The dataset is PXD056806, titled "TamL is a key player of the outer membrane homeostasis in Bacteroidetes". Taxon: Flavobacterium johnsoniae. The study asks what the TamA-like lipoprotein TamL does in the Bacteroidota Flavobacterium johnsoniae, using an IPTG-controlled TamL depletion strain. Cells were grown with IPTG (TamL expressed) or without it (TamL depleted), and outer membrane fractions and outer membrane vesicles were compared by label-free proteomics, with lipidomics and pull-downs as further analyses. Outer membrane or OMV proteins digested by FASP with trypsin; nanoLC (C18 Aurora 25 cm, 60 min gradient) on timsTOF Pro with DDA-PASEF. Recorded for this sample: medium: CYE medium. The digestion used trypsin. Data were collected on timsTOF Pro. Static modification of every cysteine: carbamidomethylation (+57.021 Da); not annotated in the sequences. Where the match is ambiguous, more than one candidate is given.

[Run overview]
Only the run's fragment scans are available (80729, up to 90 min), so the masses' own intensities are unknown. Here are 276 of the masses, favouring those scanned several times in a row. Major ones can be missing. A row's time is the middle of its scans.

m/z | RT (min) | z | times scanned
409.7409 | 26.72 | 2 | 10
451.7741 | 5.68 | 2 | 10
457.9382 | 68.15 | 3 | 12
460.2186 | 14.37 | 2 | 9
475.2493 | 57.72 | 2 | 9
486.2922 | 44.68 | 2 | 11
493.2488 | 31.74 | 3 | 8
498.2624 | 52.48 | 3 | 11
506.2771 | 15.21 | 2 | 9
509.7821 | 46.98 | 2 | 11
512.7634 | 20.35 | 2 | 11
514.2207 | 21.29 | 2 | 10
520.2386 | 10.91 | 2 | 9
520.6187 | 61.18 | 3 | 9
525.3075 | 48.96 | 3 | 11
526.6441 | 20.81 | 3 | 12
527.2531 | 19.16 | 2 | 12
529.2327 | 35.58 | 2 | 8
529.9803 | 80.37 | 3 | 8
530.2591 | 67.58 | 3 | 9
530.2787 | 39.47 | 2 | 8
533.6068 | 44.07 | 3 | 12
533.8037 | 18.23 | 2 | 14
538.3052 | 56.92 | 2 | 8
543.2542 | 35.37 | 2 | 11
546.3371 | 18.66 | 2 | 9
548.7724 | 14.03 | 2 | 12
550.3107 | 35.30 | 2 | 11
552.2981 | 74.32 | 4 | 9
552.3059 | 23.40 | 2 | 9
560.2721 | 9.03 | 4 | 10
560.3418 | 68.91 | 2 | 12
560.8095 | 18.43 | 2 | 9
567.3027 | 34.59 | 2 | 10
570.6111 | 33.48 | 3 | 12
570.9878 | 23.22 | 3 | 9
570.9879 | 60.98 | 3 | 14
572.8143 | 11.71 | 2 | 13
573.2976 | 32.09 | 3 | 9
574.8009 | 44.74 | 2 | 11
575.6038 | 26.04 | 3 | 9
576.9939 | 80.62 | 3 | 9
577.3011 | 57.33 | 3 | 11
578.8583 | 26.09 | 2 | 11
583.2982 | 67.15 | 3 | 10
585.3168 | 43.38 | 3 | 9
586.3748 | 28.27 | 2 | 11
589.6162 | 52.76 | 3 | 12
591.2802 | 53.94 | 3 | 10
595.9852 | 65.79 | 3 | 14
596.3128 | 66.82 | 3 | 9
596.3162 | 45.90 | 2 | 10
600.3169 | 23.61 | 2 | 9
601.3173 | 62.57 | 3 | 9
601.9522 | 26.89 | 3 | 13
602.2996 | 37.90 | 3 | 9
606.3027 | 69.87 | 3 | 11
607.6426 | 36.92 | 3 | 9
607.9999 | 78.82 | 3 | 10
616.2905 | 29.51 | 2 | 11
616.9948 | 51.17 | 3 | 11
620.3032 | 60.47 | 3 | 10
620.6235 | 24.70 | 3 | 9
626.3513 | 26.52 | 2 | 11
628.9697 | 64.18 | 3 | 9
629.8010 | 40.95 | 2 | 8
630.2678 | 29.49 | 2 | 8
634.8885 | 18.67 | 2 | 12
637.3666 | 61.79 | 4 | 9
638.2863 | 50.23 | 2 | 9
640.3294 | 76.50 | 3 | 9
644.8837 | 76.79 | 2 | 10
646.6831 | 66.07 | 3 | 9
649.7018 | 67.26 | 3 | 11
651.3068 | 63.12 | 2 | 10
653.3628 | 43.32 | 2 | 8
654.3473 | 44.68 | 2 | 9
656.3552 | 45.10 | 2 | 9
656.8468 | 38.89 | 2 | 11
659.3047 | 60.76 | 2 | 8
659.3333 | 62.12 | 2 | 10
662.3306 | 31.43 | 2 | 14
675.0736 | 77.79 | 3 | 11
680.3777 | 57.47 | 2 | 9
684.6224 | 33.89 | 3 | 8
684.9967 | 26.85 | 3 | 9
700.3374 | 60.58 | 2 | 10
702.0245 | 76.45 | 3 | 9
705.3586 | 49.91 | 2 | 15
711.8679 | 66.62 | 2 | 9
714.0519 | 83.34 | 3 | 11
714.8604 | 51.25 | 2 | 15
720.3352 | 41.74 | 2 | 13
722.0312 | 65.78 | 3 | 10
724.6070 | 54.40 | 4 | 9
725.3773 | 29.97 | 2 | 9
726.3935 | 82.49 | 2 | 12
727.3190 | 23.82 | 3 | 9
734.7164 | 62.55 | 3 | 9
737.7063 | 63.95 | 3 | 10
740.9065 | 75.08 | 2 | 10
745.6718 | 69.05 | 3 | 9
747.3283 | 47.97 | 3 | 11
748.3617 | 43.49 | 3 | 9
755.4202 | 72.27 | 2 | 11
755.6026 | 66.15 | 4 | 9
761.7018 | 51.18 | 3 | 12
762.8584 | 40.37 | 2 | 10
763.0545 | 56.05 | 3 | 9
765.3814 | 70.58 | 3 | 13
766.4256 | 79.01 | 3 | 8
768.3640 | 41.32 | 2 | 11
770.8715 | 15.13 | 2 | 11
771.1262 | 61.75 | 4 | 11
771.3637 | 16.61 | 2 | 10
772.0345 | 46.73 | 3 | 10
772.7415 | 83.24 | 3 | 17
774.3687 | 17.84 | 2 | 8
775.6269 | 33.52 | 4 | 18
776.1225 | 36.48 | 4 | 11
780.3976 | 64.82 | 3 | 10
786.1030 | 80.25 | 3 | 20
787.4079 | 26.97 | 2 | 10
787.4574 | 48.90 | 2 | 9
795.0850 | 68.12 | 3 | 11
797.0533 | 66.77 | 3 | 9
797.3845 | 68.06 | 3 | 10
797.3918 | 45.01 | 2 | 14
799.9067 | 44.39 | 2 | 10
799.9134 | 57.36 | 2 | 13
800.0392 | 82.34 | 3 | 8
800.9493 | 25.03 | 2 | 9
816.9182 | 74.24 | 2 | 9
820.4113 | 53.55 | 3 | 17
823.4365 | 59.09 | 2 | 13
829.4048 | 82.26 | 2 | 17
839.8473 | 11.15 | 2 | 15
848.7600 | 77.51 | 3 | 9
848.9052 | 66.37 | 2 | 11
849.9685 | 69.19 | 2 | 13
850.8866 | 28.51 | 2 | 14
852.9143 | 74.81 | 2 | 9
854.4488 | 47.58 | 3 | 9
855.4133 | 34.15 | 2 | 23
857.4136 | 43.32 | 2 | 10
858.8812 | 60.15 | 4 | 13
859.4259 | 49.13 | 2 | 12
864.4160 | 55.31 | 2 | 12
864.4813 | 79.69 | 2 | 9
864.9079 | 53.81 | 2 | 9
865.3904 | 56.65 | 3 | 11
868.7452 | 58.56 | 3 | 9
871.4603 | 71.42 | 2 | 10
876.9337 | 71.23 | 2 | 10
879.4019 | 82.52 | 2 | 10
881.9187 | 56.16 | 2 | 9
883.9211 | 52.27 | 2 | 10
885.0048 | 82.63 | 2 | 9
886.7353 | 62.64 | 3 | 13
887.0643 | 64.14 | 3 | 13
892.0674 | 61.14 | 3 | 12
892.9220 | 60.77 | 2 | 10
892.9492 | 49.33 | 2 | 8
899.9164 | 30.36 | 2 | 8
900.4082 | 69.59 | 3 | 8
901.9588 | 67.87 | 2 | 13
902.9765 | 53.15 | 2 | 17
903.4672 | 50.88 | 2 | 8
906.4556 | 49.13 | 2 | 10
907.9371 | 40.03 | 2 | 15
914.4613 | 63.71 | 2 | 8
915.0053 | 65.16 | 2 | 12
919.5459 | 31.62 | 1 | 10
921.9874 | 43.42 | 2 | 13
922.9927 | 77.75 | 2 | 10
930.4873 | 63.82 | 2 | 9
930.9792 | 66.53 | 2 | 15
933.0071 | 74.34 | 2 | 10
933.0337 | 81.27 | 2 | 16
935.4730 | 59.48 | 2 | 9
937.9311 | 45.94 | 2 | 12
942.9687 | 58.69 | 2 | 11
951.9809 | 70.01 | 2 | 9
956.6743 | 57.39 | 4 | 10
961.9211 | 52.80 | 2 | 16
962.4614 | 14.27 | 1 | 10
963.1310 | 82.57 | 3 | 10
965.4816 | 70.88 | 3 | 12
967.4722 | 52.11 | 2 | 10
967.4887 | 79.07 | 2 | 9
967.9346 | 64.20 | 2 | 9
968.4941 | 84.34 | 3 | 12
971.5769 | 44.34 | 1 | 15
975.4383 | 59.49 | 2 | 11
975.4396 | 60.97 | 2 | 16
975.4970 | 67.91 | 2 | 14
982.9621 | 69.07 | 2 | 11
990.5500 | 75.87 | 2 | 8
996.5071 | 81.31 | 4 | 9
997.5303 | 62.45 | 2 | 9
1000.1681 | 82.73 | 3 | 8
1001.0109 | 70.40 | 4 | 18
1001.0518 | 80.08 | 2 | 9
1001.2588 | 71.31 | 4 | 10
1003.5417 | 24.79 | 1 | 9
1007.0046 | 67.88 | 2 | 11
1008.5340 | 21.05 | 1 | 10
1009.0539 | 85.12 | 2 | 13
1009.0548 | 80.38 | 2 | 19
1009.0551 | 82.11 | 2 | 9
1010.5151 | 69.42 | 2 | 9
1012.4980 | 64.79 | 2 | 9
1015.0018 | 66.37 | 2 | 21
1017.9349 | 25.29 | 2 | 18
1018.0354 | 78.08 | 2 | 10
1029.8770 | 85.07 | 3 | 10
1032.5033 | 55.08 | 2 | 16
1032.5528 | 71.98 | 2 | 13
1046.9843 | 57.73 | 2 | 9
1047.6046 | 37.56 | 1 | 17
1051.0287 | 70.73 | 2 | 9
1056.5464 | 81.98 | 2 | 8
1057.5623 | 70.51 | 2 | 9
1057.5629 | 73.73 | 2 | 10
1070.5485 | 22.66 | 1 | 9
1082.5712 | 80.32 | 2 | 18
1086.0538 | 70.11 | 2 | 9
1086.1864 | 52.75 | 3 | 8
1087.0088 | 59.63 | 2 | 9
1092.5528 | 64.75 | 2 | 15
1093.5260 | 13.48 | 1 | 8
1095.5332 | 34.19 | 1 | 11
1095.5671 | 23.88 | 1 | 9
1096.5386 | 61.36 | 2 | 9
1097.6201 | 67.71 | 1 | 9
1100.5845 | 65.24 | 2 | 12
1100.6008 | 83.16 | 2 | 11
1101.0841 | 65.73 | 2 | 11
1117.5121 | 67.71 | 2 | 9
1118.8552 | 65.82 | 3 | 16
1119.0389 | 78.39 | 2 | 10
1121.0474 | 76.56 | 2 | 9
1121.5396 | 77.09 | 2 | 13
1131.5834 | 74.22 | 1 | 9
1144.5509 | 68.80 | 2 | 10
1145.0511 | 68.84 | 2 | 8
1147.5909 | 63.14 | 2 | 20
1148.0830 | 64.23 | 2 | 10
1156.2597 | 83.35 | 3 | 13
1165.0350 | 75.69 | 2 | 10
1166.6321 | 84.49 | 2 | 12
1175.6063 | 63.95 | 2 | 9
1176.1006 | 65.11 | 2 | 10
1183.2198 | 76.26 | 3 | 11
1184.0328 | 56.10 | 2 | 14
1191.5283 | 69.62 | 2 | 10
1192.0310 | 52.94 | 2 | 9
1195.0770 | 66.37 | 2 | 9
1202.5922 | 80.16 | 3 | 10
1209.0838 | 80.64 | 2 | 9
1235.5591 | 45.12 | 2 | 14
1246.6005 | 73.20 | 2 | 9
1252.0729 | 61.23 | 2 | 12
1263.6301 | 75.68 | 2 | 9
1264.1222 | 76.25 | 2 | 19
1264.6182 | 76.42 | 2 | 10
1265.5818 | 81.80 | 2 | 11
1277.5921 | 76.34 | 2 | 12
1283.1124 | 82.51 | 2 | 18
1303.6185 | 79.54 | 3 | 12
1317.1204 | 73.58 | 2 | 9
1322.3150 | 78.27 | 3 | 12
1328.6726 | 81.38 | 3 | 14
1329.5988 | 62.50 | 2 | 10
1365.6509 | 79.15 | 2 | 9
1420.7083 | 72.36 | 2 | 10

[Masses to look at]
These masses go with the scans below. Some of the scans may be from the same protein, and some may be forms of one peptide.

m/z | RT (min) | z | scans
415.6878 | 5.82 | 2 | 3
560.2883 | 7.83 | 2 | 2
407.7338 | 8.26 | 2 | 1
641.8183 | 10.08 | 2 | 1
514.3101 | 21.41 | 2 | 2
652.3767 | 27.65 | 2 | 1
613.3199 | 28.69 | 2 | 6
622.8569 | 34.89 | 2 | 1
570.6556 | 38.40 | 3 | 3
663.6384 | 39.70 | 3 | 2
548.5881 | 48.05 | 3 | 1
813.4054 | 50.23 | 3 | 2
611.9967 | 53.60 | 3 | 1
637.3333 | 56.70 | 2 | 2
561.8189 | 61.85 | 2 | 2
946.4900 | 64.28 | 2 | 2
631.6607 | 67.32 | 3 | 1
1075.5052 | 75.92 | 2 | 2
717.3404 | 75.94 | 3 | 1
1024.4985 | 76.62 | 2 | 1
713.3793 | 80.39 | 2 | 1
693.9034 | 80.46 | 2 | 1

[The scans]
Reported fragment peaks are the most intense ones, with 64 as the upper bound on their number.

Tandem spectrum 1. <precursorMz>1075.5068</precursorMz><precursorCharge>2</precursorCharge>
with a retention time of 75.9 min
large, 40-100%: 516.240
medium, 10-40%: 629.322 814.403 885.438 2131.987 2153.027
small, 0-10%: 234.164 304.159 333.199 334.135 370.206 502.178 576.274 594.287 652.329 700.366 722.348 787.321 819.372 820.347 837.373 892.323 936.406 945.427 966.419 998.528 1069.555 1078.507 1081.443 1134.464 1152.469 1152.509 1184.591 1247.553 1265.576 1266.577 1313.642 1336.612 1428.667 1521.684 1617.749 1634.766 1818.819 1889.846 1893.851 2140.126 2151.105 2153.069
Fragment assignments: y4+ (516.240); y5+ (629.322); y7+ (814.403); y8+ (885.438); y6+ (700.366); y9+ (998.528); y17+ (1889.846); y2+ (304.159); y17++ (945.427); y16+ (1818.819); b10+ (1152.469); b8+ (966.419); b15+ (1634.766); b7+ (837.373); b5+ (594.287); b9+ (1081.443); b12+ (1336.612); b6+ (722.348); y11+ (1184.591); y10+ (1069.555); b14+ (1521.684); y12+ (1313.642); b11+ (1265.576); b11+ isotope (1266.577); b11-H2O+ (1247.553); y13+ (1428.667); y17-H2O++ (936.406); b15-NH3+ (1617.749); b7-NH3+ (820.347); b5-H2O+ (576.274); b10-H2O+ (1134.464); b7-H2O+ (819.372); int(ALAN) (370.206)
Peptide call: LFAFDQDEDALANALPDER (almost certain, 99%)

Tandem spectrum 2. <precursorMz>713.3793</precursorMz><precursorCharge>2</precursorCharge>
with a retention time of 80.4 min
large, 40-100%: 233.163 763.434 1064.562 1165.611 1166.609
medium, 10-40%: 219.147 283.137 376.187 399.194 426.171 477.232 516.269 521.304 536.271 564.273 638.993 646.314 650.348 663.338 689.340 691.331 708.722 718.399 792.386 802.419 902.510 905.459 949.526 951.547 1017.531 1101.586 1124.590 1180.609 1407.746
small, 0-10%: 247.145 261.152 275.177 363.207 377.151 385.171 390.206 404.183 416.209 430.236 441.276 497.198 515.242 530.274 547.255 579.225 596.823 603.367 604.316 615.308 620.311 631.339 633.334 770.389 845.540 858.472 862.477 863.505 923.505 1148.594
Fragment assignments: a2+ (233.163); y9+ (1064.562); b10+ (1165.611); y6+ (763.434); y4+ (521.304); b5+ (564.273); b6+ (663.338); y5+ (650.348); b4+ (477.232); y8+ (949.526); b8+ (905.459); a5+ (536.271); y2+ (261.152); y10-NH3+ (1148.594); y11-NH3++ (631.339)
Peptide call: FITDSVLEFLNK (highly likely, 90%)

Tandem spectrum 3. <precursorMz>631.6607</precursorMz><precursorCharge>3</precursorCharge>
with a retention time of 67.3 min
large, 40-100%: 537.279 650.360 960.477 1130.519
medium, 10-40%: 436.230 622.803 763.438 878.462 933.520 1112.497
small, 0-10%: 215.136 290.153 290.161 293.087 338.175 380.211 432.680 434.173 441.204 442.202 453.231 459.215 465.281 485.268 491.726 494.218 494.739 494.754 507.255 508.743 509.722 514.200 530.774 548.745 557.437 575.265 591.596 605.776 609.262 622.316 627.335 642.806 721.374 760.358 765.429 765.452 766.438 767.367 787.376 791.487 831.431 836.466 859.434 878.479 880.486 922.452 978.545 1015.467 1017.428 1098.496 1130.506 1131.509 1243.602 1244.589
Fragment assignments: y5+ (537.279); y6+ (650.360); b10+ (1130.519); y4+ (436.230); y7+ (763.438); b10-H2O+ (1112.497); y14-H2O++ (760.358); y8+ (878.479); b9+ (1015.467); b11+ (1243.602); b7+ (787.376)
Peptide call: LKNQN(+0.98)GMEVDIITFGGR (less likely, 35%) or LKN(+0.98)QNGMEVDIITFGGR (less likely, 30%) or LKNQ(+0.98)NGMEVDIITFGGR (less likely, 25%)

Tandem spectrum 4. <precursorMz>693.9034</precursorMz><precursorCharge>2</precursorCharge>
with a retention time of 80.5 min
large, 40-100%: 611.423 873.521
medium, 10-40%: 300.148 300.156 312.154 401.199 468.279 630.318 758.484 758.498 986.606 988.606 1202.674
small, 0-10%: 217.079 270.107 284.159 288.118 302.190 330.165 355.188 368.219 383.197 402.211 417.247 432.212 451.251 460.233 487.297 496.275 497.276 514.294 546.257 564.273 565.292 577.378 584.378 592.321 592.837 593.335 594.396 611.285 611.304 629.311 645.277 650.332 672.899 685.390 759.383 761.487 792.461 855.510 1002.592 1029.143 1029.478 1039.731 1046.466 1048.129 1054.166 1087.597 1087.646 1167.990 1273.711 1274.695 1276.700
Fragment assignments: no assignments
Peptide call: unknown

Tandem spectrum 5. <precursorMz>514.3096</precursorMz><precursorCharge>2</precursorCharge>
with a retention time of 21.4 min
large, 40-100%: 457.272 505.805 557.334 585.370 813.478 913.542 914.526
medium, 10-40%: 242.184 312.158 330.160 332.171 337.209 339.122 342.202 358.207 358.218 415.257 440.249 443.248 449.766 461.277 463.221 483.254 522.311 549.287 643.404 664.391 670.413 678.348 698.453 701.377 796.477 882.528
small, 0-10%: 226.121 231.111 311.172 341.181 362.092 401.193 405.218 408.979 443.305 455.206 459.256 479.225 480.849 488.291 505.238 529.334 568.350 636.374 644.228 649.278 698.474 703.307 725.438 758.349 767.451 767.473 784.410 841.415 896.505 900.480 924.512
Fragment assignments: y4+ (457.272); y7+ (813.478); y8+ (914.526); y5+ (585.370); y3+ (358.207); b6+ (670.413); int(LK) (242.184); b4+ (443.248); y4-NH3+ (440.249); y6+ (698.453); y3-NH3+ (341.181); int(VPN) (311.172)
Peptide call: ITDLKVPNK (almost certain, 99%)

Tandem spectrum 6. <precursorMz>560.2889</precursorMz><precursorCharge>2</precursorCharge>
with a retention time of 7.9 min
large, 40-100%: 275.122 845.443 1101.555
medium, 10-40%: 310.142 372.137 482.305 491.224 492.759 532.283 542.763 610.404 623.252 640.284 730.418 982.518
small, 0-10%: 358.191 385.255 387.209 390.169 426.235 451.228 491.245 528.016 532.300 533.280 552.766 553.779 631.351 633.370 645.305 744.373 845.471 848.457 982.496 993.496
Fragment assignments: y8+ (845.443); b2+ (275.122); y7+ (730.418); y5+ (532.283); b3-H2O+ (372.137); int(HDVV) (451.228); b7+ (744.373); y6+ (631.351); y9+ (982.496); b6+ (645.305)
Peptide call: HHDVVGVNSR (almost certain, 99%)

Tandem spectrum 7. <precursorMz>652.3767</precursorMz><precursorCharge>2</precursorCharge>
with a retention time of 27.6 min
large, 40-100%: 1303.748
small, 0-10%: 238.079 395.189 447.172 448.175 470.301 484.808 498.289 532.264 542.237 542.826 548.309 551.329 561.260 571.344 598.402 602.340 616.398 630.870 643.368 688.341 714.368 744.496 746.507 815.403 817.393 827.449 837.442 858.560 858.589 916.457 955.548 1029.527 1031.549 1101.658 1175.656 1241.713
Fragment assignments: precursor+ (1303.748); y9+ (1101.658); b7+ (817.393); y6+ (744.496); y9++ (551.329); precursor-H2O++ (643.368); b8+ (916.457); b5-H2O+ (542.237); b4+ (447.172); y9-NH3++ (542.826); y5+ (616.398); b6+ (688.341); y8-H2O++ (484.808); b9+ (1029.527); y5-H2O+ (598.402)
Peptide call: TTDELKEVLKK (almost certain, 99%)

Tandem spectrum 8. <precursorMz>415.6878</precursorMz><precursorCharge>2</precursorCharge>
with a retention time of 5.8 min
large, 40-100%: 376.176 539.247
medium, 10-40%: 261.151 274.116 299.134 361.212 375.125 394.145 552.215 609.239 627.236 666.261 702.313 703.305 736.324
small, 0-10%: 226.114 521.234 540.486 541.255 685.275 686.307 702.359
Fragment assignments: y4+ (376.176); y5+ (539.247); y3+ (261.151); b2-H2O+ (274.116); b6-H2O+ (666.261); b4-H2O+ (552.215); y6+ (702.313); b5+ (627.236); b5-H2O+ (609.239); y5-H2O+ (521.234); y6-NH3+ (685.275)
Peptide call: QYYDGGK (almost certain, 99%)

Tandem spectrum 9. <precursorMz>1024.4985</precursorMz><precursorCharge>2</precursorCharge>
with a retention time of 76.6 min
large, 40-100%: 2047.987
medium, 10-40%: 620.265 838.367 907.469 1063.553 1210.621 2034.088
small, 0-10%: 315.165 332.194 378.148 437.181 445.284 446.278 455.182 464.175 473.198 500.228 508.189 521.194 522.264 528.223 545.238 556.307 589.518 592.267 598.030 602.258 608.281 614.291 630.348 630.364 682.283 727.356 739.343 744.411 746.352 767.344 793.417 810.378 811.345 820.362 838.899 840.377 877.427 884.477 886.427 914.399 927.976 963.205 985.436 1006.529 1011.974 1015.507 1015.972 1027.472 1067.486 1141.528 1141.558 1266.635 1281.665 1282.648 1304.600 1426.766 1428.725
Fragment assignments: precursor+ (2047.987); y10+ (1063.553); b7+ (620.265); y11+ (1210.621); b9+ (838.367); y8+ (907.469); b8+ (767.344); b10+ (985.436); b7-H2O+ (602.258); precursor-H2O++ (1015.507); precursor-NH3++ (1015.972); y13+ (1428.725); b9-H2O+ (820.362); a9+ (810.378); b5+ (464.175); y9+ (1006.529); b13+ (1304.600); b12+ (1141.528); y4+ (445.284); y6+ (630.364); y5-NH3+ (556.307); y12+ (1281.665); y3-NH3+ (315.165); y7+ (744.411); y3+ (332.194); a8+ (739.343); b6+ (521.194)
Peptide call: GSGDFGVFAFGVYNGQIANK (almost certain, 99%)

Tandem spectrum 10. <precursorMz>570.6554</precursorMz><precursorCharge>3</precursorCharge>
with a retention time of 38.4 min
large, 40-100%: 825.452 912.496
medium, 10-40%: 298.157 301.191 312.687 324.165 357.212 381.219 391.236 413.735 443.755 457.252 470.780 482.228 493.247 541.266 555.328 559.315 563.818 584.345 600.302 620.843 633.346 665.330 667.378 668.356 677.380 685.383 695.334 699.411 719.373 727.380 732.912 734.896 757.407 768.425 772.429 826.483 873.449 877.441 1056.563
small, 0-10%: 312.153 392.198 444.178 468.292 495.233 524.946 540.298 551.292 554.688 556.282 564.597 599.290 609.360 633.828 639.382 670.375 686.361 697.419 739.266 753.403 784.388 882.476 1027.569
Fragment assignments: y9+ (912.496); y8+ (825.452); y5+ (555.328); b6+ (685.383); b6-H2O+ (667.378); b10+ (1056.563); y14++ (734.896); y11++ (563.818); y7+ (768.425); y12++ (620.843); int(VSH) (324.165); b6-NH3+ (668.356); y13++ (677.380); b3+ (357.212); b5+ (584.345); y4+ (468.292)
Peptide call: LKDINTISGNVSHIAK (almost certain, 99%)

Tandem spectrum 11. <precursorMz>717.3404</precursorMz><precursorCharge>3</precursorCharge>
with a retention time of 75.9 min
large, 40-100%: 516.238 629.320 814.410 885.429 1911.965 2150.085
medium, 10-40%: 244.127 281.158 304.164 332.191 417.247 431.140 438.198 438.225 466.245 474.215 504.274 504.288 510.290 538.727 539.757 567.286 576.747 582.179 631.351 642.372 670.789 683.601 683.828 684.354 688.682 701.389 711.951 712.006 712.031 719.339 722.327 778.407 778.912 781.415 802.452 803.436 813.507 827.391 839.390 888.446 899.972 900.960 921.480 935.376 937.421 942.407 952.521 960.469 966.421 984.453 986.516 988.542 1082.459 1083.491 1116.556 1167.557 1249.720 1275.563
Same neutral mass as scan 1, at another charge and at about the same time. Shared peaks include scan 1's b8+, y2+, y4+, y5+, y7+ and y8+.
Fragment assignments: y5+ (629.320); y4+ (516.238); y8+ (885.429); y7+ (814.410); int(DEDA) (431.140); b3+ (332.191); y11-NH3+ (1167.557); b8+ (966.421); y2+ (304.164)
Peptide call: LFAFDQDEDALANALPDER (highly likely, 90%)

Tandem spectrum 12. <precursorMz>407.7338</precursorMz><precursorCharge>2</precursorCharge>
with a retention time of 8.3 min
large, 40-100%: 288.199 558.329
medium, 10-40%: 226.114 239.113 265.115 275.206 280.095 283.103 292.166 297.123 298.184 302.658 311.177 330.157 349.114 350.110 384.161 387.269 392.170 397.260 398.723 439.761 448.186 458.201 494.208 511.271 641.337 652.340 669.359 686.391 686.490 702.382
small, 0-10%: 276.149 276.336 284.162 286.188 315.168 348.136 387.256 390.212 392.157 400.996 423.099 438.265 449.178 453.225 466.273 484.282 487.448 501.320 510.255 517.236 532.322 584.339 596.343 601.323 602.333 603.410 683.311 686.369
Fragment assignments: y5+ (558.329); y2+ (288.199); precursor-H2O++ (398.723); y6-NH3+ (669.359); y6+ (686.391); y3+ (387.269); b2-H2O+ (239.113); b3-NH3+ (297.123); y4-NH3+ (484.282); y4+ (501.320)
Peptide call: QQGNVLR (highly likely, 90%)

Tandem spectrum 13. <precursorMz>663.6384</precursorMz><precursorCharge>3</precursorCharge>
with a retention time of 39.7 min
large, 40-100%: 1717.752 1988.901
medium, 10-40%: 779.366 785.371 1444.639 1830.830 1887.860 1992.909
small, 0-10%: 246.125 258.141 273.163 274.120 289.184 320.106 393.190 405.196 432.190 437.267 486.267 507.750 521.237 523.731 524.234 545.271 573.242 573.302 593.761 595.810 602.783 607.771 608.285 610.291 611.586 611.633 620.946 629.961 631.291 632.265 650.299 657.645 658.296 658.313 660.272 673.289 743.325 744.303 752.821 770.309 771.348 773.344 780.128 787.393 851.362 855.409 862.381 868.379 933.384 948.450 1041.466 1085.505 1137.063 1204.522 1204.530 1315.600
Fragment assignments: precursor+ (1988.901); y14+ (1717.752); y12+ (1444.639); y13++ (779.366); y7+ (785.371); y15+ (1830.830); y16+ (1887.860); y5+ (573.302); b10-H2O++ (593.761); b5+ (545.271); b4+ (432.190); y10++ (607.771); int(LC) (274.120); y8+ (948.450); y11++ (658.296); y4+ (486.267); b13-H2O++ (743.325); b10+ (1204.530); b9+ (1041.466); int(LC-CO) (246.125); y11+ (1315.600); b9++ (521.237); y9+ (1085.505); precursor-H2O+++ (657.645); y2-NH3+ (258.141); y7++ (393.190)
Peptide call: TGLCLETEHYPDSPNQK (almost certain, 99%)

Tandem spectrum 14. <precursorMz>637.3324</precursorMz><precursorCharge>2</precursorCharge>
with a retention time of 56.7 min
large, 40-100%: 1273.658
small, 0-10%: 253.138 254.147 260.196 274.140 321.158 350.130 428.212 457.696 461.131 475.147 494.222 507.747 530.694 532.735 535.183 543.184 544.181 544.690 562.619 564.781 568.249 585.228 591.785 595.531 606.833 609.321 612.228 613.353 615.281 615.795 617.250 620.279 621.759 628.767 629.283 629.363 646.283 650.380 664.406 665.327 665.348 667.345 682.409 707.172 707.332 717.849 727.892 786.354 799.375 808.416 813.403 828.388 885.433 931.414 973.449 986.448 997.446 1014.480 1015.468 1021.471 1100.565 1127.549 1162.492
Fragment assignments: precursor+ (1273.658); y5+ (609.321); b5+ (665.348); b9+ (1127.549); b8+ (1014.480); y6-NH3+ (707.332); b7+ (885.433); b8-NH3+ (997.446); b8++ (507.747); b6+ (828.388); y2+ (260.196)
Peptide call: RVFFDYGELK (highly likely, 95%)

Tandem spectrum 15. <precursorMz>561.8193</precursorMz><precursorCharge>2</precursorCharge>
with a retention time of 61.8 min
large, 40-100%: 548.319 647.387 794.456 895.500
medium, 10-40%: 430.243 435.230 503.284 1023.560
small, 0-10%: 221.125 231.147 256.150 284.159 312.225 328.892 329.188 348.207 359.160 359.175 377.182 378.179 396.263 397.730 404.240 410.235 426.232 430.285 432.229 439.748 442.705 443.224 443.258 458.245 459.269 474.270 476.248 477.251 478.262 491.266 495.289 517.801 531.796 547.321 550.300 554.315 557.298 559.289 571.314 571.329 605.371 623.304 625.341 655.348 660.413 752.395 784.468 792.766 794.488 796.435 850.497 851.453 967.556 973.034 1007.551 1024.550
Fragment assignments: y4+ (548.319); y5+ (647.387); y6+ (794.456); y7+ (895.500); y9+ (1023.560); y3+ (435.230); y9-H2O++ (503.284); y7-NH3++ (439.748); y6++ (397.730); b5-H2O+ (458.245); int(GATF) (377.182); b5+ (476.248); b8+ (851.453)
Peptide call: VGATFVLYPR (almost certain, 99%)

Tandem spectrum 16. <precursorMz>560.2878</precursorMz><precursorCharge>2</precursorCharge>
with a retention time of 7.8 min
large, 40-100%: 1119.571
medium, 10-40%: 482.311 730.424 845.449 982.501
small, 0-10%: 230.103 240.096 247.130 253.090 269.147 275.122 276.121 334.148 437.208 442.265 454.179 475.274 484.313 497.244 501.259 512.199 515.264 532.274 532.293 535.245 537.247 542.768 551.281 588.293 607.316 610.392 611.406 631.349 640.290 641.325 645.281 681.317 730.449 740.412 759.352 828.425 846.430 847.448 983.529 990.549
The same precursor as scan 6 and at about the same time. Shared peaks include that scan's b2+, y5+, y6+, y7+, y8+ and y9+.
Fragment assignments: precursor+ (1119.571); y9+ (982.501); y8+ (845.449); y7+ (730.424); y6+ (631.349); a2+ (247.130); b2+ (275.122); precursor-H2O++ (551.281); b5+ (588.293); y8-NH3+ (828.425); y5+ (532.293); y5-NH3+ (515.264)
Peptide call: HHDVVGVNSR (almost certain, 98%)

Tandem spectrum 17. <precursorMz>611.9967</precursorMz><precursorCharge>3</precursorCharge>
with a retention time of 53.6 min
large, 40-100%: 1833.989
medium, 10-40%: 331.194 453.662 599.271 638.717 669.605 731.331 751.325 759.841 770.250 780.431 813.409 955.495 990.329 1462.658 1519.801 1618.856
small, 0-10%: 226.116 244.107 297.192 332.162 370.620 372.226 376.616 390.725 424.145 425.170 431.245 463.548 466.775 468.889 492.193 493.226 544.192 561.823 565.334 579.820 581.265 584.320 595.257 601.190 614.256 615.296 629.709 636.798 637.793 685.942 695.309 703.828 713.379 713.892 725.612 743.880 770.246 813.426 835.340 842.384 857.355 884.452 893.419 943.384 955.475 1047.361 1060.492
Fragment assignments: precursor+ (1833.989); y3+ (331.194); y16+ (1618.856); y15+ (1519.801); b8+ (780.431); y9+ (955.495); y7+ (813.409); b4+ (372.226); b8++ (390.725); b10-H2O++ (466.775); y8+ (884.452); b12++ (561.823); b3-H2O+ (297.192); int(FPS) (332.162); b9-H2O++ (431.245); b15-NH3++ (743.880)
Peptide call: SKVGTIGHVAATSFFPSK (almost certain, 99%)

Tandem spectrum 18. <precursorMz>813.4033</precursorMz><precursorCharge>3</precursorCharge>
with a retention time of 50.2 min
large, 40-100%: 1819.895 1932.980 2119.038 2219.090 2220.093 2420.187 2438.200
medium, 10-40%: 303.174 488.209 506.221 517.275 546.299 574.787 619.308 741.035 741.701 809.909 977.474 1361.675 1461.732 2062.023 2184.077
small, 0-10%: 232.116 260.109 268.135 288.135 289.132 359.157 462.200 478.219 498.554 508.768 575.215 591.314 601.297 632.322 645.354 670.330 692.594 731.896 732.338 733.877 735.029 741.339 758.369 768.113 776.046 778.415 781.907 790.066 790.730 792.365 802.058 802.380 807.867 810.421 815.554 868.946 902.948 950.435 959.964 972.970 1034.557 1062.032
Fragment assignments: precursor+ (2438.200); y19+ (2119.038); y20+ (2220.093); y16+ (1819.895); y17+ (1932.980); b6+ (619.308); y14++ (809.909); y18+ (2062.023); y8++ (517.275); b5+ (506.221); y2+ (303.174); y9++ (574.787); y11+ (1361.675); b5-H2O+ (488.209); y4+ (546.299); b6-H2O+ (601.297); a6+ (591.314); b8-H2O+ (802.380); y8-NH3++ (508.768)
Peptide call: AFTGEISNGVTVNDPQYVKDQR (almost certain, 99%)

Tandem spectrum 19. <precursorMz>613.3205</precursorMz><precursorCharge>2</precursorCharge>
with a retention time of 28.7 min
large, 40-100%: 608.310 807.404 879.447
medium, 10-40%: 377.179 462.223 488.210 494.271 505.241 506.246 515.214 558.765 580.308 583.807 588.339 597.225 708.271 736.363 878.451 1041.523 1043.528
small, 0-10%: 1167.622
Fragment assignments: y7+ (807.404); y5+ (608.310); y8+ isotope (879.447); y8+ (878.451); y9+ (1041.523); y4+ (494.271); y6+ (736.363)
Peptide call: AIYAAQNGVYR (almost certain, 99%)

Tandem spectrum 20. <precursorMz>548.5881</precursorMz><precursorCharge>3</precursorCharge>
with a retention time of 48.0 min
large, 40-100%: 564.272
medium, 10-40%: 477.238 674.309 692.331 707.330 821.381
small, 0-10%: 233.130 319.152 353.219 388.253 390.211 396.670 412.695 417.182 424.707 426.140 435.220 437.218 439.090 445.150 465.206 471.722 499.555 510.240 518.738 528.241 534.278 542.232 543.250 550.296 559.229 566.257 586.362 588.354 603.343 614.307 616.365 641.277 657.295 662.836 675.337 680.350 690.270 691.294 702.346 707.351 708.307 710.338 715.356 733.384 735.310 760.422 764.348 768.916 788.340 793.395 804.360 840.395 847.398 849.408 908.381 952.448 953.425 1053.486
Fragment assignments: y5+ (564.272); b7+ (821.381); y6+ (692.331); y6-H2O+ (674.309); y4+ (477.238); b6+ (707.330); y3+ (390.211); y12-H2O++ (708.307); b7-NH3+ (804.360)
Peptide call: IPYGFENMQSSSQR (highly likely, 90%)

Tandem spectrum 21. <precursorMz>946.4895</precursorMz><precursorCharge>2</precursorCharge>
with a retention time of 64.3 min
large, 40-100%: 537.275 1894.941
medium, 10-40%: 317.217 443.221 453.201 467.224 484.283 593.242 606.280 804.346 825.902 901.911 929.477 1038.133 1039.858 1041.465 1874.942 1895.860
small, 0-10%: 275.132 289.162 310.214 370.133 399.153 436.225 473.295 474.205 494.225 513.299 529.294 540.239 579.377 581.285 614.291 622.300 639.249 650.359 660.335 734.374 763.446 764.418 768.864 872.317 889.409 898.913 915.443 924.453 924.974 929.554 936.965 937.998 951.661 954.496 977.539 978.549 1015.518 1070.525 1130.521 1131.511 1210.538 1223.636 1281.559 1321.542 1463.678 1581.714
Fragment assignments: y5+ (537.275); b4+ (484.283); y15++ (825.902); y4+ (436.225); y6+ (650.359); y14++ (768.864); y7+ (763.446); b8+ (915.443); y3+ (289.162); y9+ isotope (978.549); y9+ (977.539)
Peptide call: LKNQNGMEVDIITFGGR (almost certain, 99%)

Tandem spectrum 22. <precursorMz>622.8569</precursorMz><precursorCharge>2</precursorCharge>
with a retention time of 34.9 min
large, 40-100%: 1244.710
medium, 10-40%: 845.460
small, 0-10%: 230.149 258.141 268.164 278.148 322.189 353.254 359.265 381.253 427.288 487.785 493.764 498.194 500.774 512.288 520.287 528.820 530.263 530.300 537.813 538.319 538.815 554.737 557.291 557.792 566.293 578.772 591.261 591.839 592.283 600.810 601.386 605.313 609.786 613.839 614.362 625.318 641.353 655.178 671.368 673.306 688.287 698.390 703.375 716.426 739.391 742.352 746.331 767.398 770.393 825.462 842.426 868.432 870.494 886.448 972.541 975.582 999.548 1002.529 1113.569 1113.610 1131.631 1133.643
Fragment assignments: precursor+ (1244.710); y7+ (845.460); y10+ (1131.631); y10-H2O+ (1113.610); b8+ (886.448); b9+ (999.548); y6+ (716.426); b8-H2O+ (868.432); y5+ (601.386); y3+ (359.265); y9++ (537.813); b7-H2O+ (739.391)
Peptide call: LGTKEDIEIVK (almost certain, 99%)

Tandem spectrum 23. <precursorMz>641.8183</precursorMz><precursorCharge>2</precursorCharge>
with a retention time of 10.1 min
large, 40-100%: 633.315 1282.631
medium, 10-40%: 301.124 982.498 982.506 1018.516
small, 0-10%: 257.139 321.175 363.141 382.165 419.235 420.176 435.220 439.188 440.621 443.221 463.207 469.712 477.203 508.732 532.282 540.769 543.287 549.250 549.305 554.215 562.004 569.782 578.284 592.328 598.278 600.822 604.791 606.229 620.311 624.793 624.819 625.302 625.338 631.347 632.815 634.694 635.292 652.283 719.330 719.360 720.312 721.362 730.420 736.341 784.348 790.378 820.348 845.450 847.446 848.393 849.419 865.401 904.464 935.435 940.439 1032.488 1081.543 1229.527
Against scan 6, this peptide measures about 163.06 Da heavier. The peaks in common include that scan's y5+, y6+, y7+, y8+ and y9+.
Fragment assignments: precursor+ (1282.631); b2+ (301.124); y9+ (982.506); y7+ (730.420); y8+ (845.450); precursor-H2O++ (632.815); b3-H2O+ (420.176); y5+ (532.282); y6+ (631.347); b5+ (652.283)
Peptide call: YHHDVVGVNSR (almost certain, 99%)
Likely interfering peptide: QHNQDLINSSK, charge 2, m/z 642.32; its peaks: y3+ (321.175); y4+ (435.220); b6+ (736.341); b7+ (849.419); y9+ (1018.516)

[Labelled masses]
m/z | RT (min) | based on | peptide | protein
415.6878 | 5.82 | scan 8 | QYYDGGK | Phosphate-selective porin O and P (A0A1M7EWZ4)
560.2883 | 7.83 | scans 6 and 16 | HHDVVGVNSR | dTDP-4-amino-4,6-dideoxygalactose transaminase (A0A1M5FZG8)
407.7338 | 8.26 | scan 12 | QQGNVLR | Phosphate-selective porin O and P (A0A1M7EWZ4)
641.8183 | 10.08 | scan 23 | YHHDVVGVNSR | dTDP-4-amino-4,6-dideoxygalactose transaminase (A0A1M5FZG8)
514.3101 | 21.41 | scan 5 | ITDLKVPNK | Aldose 1-epimerase (A0A1M5HE80)
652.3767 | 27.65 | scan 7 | TTDELKEVLKK | rsmH
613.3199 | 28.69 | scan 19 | AIYAAQNGVYR | Cytosol non-specific dipeptidase (A5FH86)
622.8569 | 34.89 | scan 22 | LGTKEDIEIVK | Fjoh_2168
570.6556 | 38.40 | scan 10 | LKDINTISGNVSHIAK | ilvD
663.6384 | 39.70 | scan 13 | TGLCLETEHYPDSPNQK | Aldose 1-epimerase (A0A1M5HE80)
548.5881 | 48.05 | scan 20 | IPYGFENMQSSSQR | Phosphate-selective porin O and P (A0A1M7EWZ4)
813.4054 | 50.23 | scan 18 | AFTGEISNGVTVNDPQYVKDQR | Phosphate-selective porin O and P (A0A1M7EWZ4)
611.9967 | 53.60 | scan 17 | SKVGTIGHVAATSFFPSK | dTDP-4-amino-4,6-dideoxygalactose transaminase (A0A1M5FZG8)
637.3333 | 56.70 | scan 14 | RVFFDYGELK | rsmH
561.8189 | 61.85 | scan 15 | VGATFVLYPR | Phosphate-selective porin O and P (A0A1M7EWZ4)
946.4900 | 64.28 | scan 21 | LKNQNGMEVDIITFGGR | Aldose 1-epimerase (A0A1M5HE80)
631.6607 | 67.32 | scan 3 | LKNQN(+0.98)GMEVDIITFGGR (site uncertain) | Aldose 1-epimerase (A0A1M5HE80)
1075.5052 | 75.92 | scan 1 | LFAFDQDEDALANALPDER | rsmH
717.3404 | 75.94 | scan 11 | LFAFDQDEDALANALPDER | rsmH
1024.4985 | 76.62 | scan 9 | GSGDFGVFAFGVYNGQIANK | Phosphate-selective porin O and P (A0A1M7EWZ4)
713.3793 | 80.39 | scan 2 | FITDSVLEFLNK | dTDP-4-amino-4,6-dideoxygalactose transaminase (A0A1M5FZG8)
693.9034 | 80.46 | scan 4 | no label | -

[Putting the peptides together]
- Scans 1, 7, 11 and 14: 3 peptides of Ribosomal RNA small subunit methyltransferase H (rsmH, A5FIX6). These scans cover residues 52-70, 148-157 and 177-187 of its 302 residues.
- Scans 2, 6, 16, 17 and 23: 4 peptides of dTDP-4-amino-4,6-dideoxygalactose transaminase (SAMN05444388_101182, A0A1M5FZG8). These scans cover residues 175-192, 226-236 and 366-377 of its 377 residues.
- Scans 3, 5, 13 and 21: 3 peptides of Aldose 1-epimerase (SAMN05444388_101827, A0A1M5HE80). These scans cover residues 61-86 and 351-367 of its 392 residues.
- Scans 8, 9, 12, 15, 18 and 20: 6 peptides of Phosphate-selective porin O and P (SAMN05444388_11164, A0A1M7EWZ4). These scans cover residues 167-180, 224-243, 279-310, 363-369 and 418-424 of its 431 residues.